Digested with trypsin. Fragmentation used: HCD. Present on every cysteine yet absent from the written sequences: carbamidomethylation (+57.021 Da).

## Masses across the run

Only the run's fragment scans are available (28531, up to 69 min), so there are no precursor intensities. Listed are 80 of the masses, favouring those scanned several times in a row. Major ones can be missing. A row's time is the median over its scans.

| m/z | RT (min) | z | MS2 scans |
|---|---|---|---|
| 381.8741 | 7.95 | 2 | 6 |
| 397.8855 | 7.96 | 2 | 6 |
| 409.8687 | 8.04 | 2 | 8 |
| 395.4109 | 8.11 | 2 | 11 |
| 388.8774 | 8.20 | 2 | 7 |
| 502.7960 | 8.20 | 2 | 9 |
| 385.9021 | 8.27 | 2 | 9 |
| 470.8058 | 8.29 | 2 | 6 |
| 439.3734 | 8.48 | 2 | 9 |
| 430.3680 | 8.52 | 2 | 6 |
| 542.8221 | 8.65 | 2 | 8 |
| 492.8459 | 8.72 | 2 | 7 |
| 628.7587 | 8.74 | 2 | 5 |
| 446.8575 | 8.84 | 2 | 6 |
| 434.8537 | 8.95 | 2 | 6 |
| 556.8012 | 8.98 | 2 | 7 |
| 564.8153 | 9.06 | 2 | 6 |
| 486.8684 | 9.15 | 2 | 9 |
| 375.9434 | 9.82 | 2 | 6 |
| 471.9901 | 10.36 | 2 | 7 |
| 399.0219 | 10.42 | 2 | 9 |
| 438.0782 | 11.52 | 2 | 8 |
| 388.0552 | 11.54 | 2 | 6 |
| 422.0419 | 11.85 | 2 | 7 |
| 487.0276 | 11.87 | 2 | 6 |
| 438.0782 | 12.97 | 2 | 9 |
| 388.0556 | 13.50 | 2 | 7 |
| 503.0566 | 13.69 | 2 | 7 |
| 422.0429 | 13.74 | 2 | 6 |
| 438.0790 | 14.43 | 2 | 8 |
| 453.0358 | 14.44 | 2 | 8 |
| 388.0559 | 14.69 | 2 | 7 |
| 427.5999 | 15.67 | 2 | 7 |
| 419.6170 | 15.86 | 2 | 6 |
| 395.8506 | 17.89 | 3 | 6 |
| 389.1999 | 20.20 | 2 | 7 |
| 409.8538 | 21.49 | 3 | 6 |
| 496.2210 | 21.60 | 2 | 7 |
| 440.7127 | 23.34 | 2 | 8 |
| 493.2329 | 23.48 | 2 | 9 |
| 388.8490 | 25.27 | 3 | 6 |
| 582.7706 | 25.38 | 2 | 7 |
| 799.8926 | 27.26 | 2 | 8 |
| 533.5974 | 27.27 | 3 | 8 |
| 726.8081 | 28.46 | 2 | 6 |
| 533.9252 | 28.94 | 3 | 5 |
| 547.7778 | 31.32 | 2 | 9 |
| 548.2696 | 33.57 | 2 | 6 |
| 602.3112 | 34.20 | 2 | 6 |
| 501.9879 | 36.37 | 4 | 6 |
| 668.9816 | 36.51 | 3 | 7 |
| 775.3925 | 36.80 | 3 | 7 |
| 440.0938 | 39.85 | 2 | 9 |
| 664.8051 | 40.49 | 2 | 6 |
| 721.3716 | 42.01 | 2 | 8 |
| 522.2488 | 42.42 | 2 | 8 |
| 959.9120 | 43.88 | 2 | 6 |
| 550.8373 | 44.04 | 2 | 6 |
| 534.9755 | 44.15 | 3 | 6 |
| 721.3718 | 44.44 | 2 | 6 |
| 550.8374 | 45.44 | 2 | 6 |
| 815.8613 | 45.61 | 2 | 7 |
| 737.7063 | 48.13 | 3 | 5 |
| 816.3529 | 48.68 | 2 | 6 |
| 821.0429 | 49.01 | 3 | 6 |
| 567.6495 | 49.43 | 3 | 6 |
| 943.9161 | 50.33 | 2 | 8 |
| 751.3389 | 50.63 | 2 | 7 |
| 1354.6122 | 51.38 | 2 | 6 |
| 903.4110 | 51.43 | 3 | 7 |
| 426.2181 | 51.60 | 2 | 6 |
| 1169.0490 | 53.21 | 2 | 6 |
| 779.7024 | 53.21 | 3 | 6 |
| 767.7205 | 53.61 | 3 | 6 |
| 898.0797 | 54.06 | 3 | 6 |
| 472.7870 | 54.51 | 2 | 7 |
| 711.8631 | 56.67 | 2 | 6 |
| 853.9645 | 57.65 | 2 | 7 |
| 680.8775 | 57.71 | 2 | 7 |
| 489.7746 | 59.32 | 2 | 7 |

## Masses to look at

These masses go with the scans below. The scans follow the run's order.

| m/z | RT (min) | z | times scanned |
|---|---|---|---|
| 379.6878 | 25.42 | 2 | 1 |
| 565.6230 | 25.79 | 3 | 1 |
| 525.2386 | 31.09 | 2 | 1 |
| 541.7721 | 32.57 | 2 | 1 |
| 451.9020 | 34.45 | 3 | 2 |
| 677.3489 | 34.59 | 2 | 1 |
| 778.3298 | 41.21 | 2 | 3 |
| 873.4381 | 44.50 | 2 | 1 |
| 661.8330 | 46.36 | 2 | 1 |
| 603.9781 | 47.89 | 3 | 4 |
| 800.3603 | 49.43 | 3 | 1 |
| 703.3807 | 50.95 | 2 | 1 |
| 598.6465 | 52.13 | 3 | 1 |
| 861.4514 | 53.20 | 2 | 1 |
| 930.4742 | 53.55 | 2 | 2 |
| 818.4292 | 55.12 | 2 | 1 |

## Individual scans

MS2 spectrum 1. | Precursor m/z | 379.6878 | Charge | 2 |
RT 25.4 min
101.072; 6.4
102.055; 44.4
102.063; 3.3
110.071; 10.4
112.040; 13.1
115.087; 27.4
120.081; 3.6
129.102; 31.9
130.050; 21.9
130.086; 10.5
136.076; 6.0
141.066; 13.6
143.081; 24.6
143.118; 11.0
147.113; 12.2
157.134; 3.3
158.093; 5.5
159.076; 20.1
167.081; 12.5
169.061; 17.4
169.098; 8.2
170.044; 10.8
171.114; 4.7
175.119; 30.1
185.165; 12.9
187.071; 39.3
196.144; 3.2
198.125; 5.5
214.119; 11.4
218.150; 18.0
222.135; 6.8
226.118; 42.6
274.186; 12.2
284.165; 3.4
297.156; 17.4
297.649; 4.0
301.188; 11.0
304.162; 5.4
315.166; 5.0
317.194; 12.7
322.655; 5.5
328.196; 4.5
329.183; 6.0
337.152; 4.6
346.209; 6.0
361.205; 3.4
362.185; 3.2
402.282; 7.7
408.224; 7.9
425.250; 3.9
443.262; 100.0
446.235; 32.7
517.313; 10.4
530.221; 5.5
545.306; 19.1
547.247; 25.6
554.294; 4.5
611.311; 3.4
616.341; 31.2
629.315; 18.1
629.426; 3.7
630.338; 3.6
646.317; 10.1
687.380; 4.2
Sequence: [Acetyl]-SGEPQAK (prob. 0.99)
Assignments:
ion	m/z
imm(Q)	101.072
a1	102.055
y1-H2O	129.102
b1	130.050
y1-NH3	130.086
y1	147.113
a2	159.076
b2-H2O	169.061
b2	187.071
y2	218.150
y4^2	222.135
PQA internal	297.156
y6^2	315.166
y3-H2O	328.196
y3-NH3	329.183
y3	346.209
y4-H2O	425.250
y4	443.262
y5-H2O	554.294
y6-H2O	611.311

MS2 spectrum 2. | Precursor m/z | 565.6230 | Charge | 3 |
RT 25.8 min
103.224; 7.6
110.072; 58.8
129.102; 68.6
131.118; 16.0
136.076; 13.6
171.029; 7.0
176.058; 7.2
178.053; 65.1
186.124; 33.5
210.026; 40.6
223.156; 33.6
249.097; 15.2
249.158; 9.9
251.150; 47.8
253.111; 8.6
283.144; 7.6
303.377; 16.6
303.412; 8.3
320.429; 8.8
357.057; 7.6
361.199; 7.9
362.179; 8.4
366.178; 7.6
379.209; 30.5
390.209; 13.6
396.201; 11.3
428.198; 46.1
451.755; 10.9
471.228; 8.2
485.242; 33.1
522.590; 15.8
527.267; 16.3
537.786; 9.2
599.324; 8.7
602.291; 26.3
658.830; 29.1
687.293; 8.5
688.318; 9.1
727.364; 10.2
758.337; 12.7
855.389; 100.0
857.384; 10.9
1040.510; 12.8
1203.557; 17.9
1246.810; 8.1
Sequence: IQHLYGKPACHTGGR (prob. 0.99)
Assignments:
ion	m/z
imm(H)	110.072
imm(Y)	136.076
GK internal	186.124
HL-CO internal	223.156
HL internal	251.150
b3-H2O	361.199
b3-NH3	362.179
b3	379.209
y4	390.209
y8^2	428.198
y13^3	485.242
y5	527.267
y11^2	602.291
y12^2	658.830
y6	687.293
y13^2	727.364
y7	758.337
y8	855.389
y10	1040.510
y11	1203.557

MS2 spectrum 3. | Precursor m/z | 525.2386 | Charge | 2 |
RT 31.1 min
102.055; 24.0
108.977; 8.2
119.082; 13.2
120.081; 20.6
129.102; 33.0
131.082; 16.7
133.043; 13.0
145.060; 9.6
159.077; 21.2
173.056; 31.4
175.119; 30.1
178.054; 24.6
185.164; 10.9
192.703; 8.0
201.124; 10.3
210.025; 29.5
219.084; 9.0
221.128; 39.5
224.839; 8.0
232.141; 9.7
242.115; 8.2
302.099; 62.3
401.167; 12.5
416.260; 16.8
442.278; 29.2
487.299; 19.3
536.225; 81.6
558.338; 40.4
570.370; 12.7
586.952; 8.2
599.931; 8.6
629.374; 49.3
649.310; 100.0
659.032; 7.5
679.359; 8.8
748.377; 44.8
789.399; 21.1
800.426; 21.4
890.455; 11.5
Sequence: DGEVLSNCR (prob. 0.99)
Assignments:
ion	m/z
imm(E)	102.055
imm(C(cam))	133.043
a2	145.060
b2	173.056
y1	175.119
b3	302.099
b4	401.167
y4	536.225
y5	649.310
y6	748.377

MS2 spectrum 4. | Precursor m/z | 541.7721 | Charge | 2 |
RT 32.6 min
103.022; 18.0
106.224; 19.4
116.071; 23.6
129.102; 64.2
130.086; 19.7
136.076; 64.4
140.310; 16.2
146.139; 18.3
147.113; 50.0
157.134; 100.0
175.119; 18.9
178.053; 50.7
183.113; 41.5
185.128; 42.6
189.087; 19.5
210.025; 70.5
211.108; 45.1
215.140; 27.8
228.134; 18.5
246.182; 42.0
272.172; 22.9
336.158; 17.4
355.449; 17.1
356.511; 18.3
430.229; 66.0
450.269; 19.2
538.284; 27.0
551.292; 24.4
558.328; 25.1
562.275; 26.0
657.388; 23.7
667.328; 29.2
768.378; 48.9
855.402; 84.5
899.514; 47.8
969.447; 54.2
Sequence: LNSTEYEVK (prob. 0.99)
Assignments:
ion	m/z
y1-H2O	129.102
y1-NH3	130.086
imm(Y)	136.076
y1	147.113
b2-NH3	211.108
b2	228.134
y2	246.182
y4	538.284
y5	667.328
y6	768.378
y7	855.402
y8	969.447

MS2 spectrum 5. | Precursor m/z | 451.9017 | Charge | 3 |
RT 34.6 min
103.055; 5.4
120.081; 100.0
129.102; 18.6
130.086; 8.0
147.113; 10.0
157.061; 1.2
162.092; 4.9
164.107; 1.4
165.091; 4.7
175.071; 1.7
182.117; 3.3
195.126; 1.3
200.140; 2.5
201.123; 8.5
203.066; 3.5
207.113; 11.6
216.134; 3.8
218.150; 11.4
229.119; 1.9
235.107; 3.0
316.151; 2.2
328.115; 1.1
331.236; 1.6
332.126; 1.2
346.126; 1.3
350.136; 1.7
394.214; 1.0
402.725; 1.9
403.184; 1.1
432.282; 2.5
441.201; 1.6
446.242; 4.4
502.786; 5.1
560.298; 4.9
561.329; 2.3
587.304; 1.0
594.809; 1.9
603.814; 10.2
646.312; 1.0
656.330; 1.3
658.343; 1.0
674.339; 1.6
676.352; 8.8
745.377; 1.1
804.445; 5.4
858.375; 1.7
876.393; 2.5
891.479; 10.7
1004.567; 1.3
Sequence: FSDLSKDETIAK (prob. 0.99)
Assignments:
ion	m/z
imm(F)	120.081
y1-H2O	129.102
y1-NH3	130.086
y1	147.113
SD-CO internal	175.071
y2-H2O	200.140
y2-NH3	201.123
SD internal	203.066
a2	207.113
SK internal	216.134
y2	218.150
DL internal	229.119
b2	235.107
SDL internal	316.151
DET-H2O internal	328.115
y3	331.236
b3-H2O	332.126
DET internal	346.126
b3	350.136
y7-NH3^2	394.214
y7^2	402.725
SDLS internal	403.184
y4	432.282
y8^2	446.242
y9^2	502.786
y10^2	560.298
y5	561.329
y11-H2O^2	594.809
y11^2	603.814
y6-H2O	658.343
y6	676.352
y7	804.445
y8	891.479
y9	1004.567

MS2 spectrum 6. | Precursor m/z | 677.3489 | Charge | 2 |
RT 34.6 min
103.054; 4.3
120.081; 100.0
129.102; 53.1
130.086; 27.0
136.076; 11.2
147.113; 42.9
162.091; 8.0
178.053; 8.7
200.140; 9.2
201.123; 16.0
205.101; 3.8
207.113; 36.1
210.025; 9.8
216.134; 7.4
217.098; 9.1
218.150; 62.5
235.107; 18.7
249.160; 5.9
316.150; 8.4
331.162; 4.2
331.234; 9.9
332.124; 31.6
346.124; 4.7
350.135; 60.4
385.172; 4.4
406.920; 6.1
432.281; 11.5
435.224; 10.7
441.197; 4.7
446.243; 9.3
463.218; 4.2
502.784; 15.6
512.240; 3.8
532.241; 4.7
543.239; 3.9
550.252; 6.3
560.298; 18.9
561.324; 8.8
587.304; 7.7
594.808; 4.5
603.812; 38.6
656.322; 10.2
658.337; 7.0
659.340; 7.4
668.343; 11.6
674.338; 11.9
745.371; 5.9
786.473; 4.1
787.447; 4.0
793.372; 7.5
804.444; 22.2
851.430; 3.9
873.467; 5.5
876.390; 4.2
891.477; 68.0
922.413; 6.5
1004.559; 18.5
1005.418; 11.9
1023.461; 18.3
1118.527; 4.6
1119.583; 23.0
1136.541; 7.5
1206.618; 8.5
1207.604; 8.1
The same neutral mass as scan 5, in a different charge state and at about the same time. The peaks in common include scan 5's y5, y7, y8, y8^2, y9, y9^2, y10^2 and y11^2.
Sequence: FSDLSKDETIAK (prob. 0.99)
Assignments:
ion	m/z
imm(F)	120.081
y1-H2O	129.102
y1-NH3	130.086
y1	147.113
y2-H2O	200.140
y2-NH3	201.123
a2	207.113
SK internal	216.134
b2-H2O	217.098
y2	218.150
b2	235.107
SDL internal	316.150
b6-NH3^2	331.162
y3	331.234
b3-H2O	332.124
DET internal	346.124
b3	350.135
y4	432.281
a4	435.224
y8^2	446.243
b4	463.218
y9^2	502.784
b9^2	512.240
b5-H2O	532.241
b5	550.252
y10^2	560.298
y5	561.324
y11-H2O^2	594.808
y11^2	603.812
y6-H2O	658.337
precursor-H2O^2	668.343
b7	793.372
y7	804.444
y8-H2O	873.467
y8	891.477
b8	922.413
y9	1004.559
b9	1023.461
b10-H2O	1118.527
y10	1119.583
b10	1136.541
y11	1206.618

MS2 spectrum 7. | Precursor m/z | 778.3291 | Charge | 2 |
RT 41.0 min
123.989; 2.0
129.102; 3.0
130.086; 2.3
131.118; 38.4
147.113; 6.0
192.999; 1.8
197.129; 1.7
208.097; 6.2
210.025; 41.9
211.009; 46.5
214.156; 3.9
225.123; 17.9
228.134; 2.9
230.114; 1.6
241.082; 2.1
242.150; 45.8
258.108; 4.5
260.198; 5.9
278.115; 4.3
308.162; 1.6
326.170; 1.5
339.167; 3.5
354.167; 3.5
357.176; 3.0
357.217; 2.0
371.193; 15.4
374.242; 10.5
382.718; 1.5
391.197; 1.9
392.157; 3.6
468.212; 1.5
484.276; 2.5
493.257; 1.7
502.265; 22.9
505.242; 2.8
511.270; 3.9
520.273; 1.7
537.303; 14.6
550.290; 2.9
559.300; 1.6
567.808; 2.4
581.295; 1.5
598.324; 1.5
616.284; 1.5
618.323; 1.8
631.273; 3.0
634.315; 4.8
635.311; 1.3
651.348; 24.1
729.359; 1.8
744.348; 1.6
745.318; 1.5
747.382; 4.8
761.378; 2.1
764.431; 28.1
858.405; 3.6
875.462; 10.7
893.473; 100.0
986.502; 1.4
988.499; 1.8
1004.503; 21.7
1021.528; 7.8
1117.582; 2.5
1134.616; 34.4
Sequence: no confident match

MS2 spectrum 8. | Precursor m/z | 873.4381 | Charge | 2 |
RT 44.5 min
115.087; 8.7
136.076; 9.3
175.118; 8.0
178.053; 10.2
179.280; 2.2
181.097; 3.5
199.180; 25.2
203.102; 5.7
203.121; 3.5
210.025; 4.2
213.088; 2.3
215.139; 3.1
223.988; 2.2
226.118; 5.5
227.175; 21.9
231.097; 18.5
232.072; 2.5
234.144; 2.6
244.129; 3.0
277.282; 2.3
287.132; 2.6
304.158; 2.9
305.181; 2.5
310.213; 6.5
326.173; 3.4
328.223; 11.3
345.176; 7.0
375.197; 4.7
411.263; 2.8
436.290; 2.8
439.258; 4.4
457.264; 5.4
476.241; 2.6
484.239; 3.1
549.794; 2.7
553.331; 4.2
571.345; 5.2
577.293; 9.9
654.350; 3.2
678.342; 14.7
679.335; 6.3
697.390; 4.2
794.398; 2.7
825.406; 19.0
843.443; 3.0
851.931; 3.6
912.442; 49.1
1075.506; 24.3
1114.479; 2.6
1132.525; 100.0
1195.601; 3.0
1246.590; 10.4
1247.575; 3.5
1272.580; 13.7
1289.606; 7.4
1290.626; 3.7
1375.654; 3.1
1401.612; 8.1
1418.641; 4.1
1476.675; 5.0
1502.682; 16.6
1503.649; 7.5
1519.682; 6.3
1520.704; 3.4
Sequence: ILTER[Deamidated]GYSFTTTAER (prob. 0.90)
Assignments:
ion	m/z
imm(Y)	136.076
y1	175.118
a2	199.180
TT internal	203.102
TE-H2O internal	213.088
LT internal	215.139
b2	227.175
TE internal	231.097
y2-NH3	287.132
y2	304.158
b3-H2O	310.213
b3	328.223
y3	375.197
b4-H2O	439.258
b4	457.264
y4	476.241
y5	577.293
b6-NH3	654.350
y6	678.342
y7	825.406
y8	912.442
y9	1075.506
y10	1132.525
y11-NH3	1272.580
y11	1289.606
y12-NH3	1401.612
y12	1418.641
y13-NH3	1502.682
y13	1519.682

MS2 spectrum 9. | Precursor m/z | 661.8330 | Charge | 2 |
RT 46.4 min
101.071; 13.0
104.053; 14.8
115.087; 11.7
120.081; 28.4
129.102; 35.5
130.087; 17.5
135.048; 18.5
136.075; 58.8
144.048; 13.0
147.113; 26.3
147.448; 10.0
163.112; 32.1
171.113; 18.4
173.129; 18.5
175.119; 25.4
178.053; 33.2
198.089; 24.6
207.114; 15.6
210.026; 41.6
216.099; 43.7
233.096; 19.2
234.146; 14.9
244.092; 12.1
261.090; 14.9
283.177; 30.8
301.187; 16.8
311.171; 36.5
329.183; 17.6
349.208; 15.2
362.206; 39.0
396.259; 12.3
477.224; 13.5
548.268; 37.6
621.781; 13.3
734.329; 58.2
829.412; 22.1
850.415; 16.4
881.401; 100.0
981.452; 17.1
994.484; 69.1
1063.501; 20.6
Sequence: GASILFADADGASK (prob. 0.99)
Assignments:
ion	m/z
a2	101.071
imm(F)	120.081
y1-H2O	129.102
y1-NH3	130.087
y1	147.113
b3-H2O	198.089
b3	216.099
y2	234.146
ADG internal	244.092
a4	301.187
b4-H2O	311.171
b4	329.183
y4	362.206
y5	477.224
y6	548.268
y8	734.329
y9	881.401
y10	994.484

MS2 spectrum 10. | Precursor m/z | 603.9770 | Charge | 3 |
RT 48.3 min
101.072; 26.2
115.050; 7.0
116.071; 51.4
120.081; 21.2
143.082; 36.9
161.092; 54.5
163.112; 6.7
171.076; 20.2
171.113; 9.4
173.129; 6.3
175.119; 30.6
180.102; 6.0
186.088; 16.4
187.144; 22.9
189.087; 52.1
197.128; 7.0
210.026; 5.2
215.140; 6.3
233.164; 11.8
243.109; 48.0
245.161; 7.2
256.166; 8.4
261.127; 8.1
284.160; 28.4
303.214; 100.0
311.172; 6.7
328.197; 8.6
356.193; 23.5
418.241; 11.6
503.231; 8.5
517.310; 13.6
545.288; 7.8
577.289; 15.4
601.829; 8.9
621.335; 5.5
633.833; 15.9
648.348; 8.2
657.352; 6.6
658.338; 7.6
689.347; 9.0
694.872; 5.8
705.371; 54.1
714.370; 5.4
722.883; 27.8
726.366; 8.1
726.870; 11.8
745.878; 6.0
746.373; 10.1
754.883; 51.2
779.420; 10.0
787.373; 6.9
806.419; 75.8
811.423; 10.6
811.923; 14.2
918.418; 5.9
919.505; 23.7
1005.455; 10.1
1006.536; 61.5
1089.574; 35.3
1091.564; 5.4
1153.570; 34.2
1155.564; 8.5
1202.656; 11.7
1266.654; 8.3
Sequence: STIGGQIM[Oxidation]SLTGMVDKR (prob. 0.99)
Assignments:
ion	m/z
imm(Q)	101.072
GG internal	115.050
a2	161.092
b2-H2O	171.076
IG internal	171.113
y1	175.119
GQ internal	186.088
TI-CO internal	187.144
b2	189.087
TI-H2O internal	197.128
TI internal	215.140
GGQ internal	243.109
IM[Oxidation] internal	261.127
b3-H2O	284.160
y2	303.214
IGGQ internal	356.193
y3	418.241
y4	517.310
y10-CH4SO^2	545.288
y10^2	577.289
y11-CH4SO^2	601.829
y11^2	633.833
y5	648.348
b7	657.352
y12-NH3^2	689.347
y6	705.371
y14-CH4SO^2	722.883
y13^2	726.366
y13^2 13C	726.870
y14-H2O^2	745.878
y14-NH3^2	746.373
y14^2	754.883
y15-CH4SO^2	779.420
b8-NH3	787.373
y7	806.419
y15^2	811.423
y15^2 13C	811.923
y8	919.505
y9	1006.536
y10-CH4SO	1089.574
y10	1153.570
y11-CH4SO	1202.656
y11	1266.654

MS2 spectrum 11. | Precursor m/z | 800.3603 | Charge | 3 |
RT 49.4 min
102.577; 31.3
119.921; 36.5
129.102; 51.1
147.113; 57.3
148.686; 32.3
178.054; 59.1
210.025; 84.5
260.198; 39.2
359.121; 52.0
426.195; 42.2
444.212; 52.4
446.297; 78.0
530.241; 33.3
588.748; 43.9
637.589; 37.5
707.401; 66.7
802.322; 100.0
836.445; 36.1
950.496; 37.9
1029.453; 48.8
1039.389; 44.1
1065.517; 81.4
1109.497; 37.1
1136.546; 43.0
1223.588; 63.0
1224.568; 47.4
Sequence: AN[Deamidated]GDIGSADVQM[Oxidation]SADNENFSVLK (prob. 0.95)
Assignments:
ion	m/z
y1-H2O	129.102
y1	147.113
y2	260.198
b4	359.121
y4	446.297
y6	707.401
b9	802.322
y7	836.445
y8	950.496
b11	1029.453
y9	1065.517
y10	1136.546
y11	1223.588

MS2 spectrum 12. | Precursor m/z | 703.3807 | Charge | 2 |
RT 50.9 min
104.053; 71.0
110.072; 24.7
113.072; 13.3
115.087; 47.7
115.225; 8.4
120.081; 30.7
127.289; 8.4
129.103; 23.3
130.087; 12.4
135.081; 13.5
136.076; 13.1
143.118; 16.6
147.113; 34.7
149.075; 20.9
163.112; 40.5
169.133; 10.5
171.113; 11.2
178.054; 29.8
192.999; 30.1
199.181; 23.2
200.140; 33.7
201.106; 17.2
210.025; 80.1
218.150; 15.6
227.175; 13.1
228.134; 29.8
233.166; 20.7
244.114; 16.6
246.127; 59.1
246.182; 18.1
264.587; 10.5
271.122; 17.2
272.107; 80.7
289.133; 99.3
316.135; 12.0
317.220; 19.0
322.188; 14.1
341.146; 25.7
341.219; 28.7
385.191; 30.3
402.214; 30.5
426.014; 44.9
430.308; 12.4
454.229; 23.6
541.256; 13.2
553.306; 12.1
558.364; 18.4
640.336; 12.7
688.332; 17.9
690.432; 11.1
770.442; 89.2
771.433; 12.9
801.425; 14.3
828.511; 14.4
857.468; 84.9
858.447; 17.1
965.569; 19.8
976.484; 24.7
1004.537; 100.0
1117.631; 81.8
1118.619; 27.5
Sequence: MRIFSPDQIVAK via the M+1 peak (prob. 0.85); or anything else (prob. 0.15)
Assignments:
ion	m/z
imm(M)	104.053
imm(F)	120.081
y1-H2O	129.103
y1-NH3	130.087
y1	147.113
y2-H2O	200.140
y2	218.150
b2-NH3	271.122
y3	317.220
PDQ internal	341.146
QIV internal	341.219
y4	430.308
PDQI internal	454.229
y5	558.364
y7	770.442
y8	857.468
y9	1004.537
y10	1117.631

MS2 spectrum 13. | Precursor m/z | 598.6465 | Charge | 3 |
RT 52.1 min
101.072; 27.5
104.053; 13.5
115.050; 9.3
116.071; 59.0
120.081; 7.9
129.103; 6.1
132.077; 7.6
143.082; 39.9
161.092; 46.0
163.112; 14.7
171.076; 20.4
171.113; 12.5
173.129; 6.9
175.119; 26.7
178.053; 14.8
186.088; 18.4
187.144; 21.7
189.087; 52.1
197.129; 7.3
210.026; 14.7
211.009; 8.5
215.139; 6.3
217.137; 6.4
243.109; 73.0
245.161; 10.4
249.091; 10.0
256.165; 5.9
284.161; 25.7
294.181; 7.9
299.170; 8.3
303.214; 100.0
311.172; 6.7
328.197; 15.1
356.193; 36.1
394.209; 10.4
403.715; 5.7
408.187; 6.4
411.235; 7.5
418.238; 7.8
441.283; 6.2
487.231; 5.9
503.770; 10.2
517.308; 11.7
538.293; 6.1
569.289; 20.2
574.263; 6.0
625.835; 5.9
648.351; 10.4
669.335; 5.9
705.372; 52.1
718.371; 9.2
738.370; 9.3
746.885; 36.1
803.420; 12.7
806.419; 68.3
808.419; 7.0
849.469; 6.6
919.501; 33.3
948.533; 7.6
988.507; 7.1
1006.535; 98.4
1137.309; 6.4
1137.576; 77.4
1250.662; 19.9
Compared with scan 10, the neutral mass is about 15.99 Da lighter. Shared peaks include that scan's y2, y3, y4, y5, y6, y7, y8 and y9. Shifted by that mass, divided by the ion's charge: scan 10's y10 to 1137.576, y10^2 to 569.289, y11 to 1250.662, y11^2 to 625.835, y13^2 to 718.371.
Sequence: STIGGQIMSLTGMVDKR (prob. 0.99)
Assignments:
ion	m/z
imm(Q)	101.072
imm(M)	104.053
GG internal	115.050
a2	161.092
b2-H2O	171.076
IG internal	171.113
y1	175.119
GQ internal	186.088
TI-CO internal	187.144
b2	189.087
TI-H2O internal	197.129
TI internal	215.139
GGQ internal	243.109
b3-H2O	284.161
GQI internal	299.170
y2	303.214
IGGQ internal	356.193
y7^2	403.715
y3	418.238
y9^2	503.770
y4	517.308
y10^2	569.289
y11^2	625.835
y5	648.351
y6	705.372
y13^2	718.371
y14-NH3^2	738.370
y14^2	746.885
y15^2	803.420
y7	806.419
y8	919.501
b10	988.507
y9	1006.535
y10	1137.576
y11	1250.662

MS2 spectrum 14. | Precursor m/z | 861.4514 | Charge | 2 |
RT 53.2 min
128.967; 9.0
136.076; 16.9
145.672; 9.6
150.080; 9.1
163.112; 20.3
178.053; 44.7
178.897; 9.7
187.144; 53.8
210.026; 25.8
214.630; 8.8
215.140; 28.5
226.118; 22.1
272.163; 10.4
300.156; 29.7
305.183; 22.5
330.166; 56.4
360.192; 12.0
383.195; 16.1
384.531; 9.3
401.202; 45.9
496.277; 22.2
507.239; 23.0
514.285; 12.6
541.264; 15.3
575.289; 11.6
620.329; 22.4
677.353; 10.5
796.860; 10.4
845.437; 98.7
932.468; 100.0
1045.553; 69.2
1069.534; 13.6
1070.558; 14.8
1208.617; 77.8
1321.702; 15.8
Sequence: TLDALYLSPQLSDGTK (prob. 0.99)
Assignments:
ion	m/z
imm(Y)	136.076
a2	187.144
b2	215.140
PQ internal	226.118
LDA internal	300.156
y3	305.183
b3	330.166
b4-H2O	383.195
b4	401.202
b5-H2O	496.277
y5	507.239
b5	514.285
PQLSD internal	541.264
y6	620.329
b6	677.353
y8	845.437
y9	932.468
y10	1045.553
y11	1208.617
y12	1321.702

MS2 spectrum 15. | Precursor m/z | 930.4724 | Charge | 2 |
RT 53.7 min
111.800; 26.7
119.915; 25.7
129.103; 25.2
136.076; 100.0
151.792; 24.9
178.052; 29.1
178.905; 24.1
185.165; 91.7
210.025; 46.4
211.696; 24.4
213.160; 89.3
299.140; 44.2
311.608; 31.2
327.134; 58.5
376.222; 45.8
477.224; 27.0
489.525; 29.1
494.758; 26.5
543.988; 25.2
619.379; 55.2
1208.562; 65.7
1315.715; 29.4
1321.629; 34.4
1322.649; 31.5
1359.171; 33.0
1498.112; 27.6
Sequence: VIYYIDDEETPYLVK (prob. 0.90)
Assignments:
ion	m/z
y1-H2O	129.103
imm(Y)	136.076
a2	185.165
b2	213.160
YY-CO internal	299.140
YY internal	327.134
b3	376.222
y5	619.379
y10	1208.562
y11	1321.629

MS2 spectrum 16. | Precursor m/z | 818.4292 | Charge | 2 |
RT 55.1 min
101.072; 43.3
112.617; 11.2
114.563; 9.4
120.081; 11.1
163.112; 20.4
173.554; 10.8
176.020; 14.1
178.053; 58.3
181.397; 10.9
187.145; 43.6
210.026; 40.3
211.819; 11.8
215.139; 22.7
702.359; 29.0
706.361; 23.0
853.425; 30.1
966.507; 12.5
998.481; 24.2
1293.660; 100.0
Sequence: TLQPETLFFGNNVR (prob. 0.90)
Assignments:
ion	m/z
imm(Q)	101.072
imm(F)	120.081
a2	187.145
b2	215.139
y12-H2O^2	702.359
y6	706.361
y7	853.425
y8	966.507
y11	1293.660

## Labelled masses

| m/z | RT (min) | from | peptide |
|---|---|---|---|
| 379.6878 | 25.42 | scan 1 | [Acetyl]-SGEPQAK |
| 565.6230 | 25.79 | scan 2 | IQHLYGKPACHTGGR |
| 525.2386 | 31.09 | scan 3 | DGEVLSNCR |
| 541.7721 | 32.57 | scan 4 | LNSTEYEVK |
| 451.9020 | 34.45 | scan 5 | FSDLSKDETIAK |
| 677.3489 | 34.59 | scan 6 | FSDLSKDETIAK |
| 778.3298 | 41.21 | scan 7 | unassigned |
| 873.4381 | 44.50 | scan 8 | ILTER[Deamidated]GYSFTTTAER |
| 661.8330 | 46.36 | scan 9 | GASILFADADGASK |
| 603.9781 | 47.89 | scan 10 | STIGGQIM[Oxidation]SLTGMVDKR |
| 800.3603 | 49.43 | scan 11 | AN[Deamidated]GDIGSADVQM[Oxidation]SADNENFSVLK |
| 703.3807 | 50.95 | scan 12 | MRIFSPDQIVAK via the M+1 peak |
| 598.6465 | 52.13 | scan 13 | STIGGQIMSLTGMVDKR |
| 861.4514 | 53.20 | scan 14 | TLDALYLSPQLSDGTK |
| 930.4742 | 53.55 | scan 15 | VIYYIDDEETPYLVK |
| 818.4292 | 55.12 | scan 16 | TLQPETLFFGNNVR |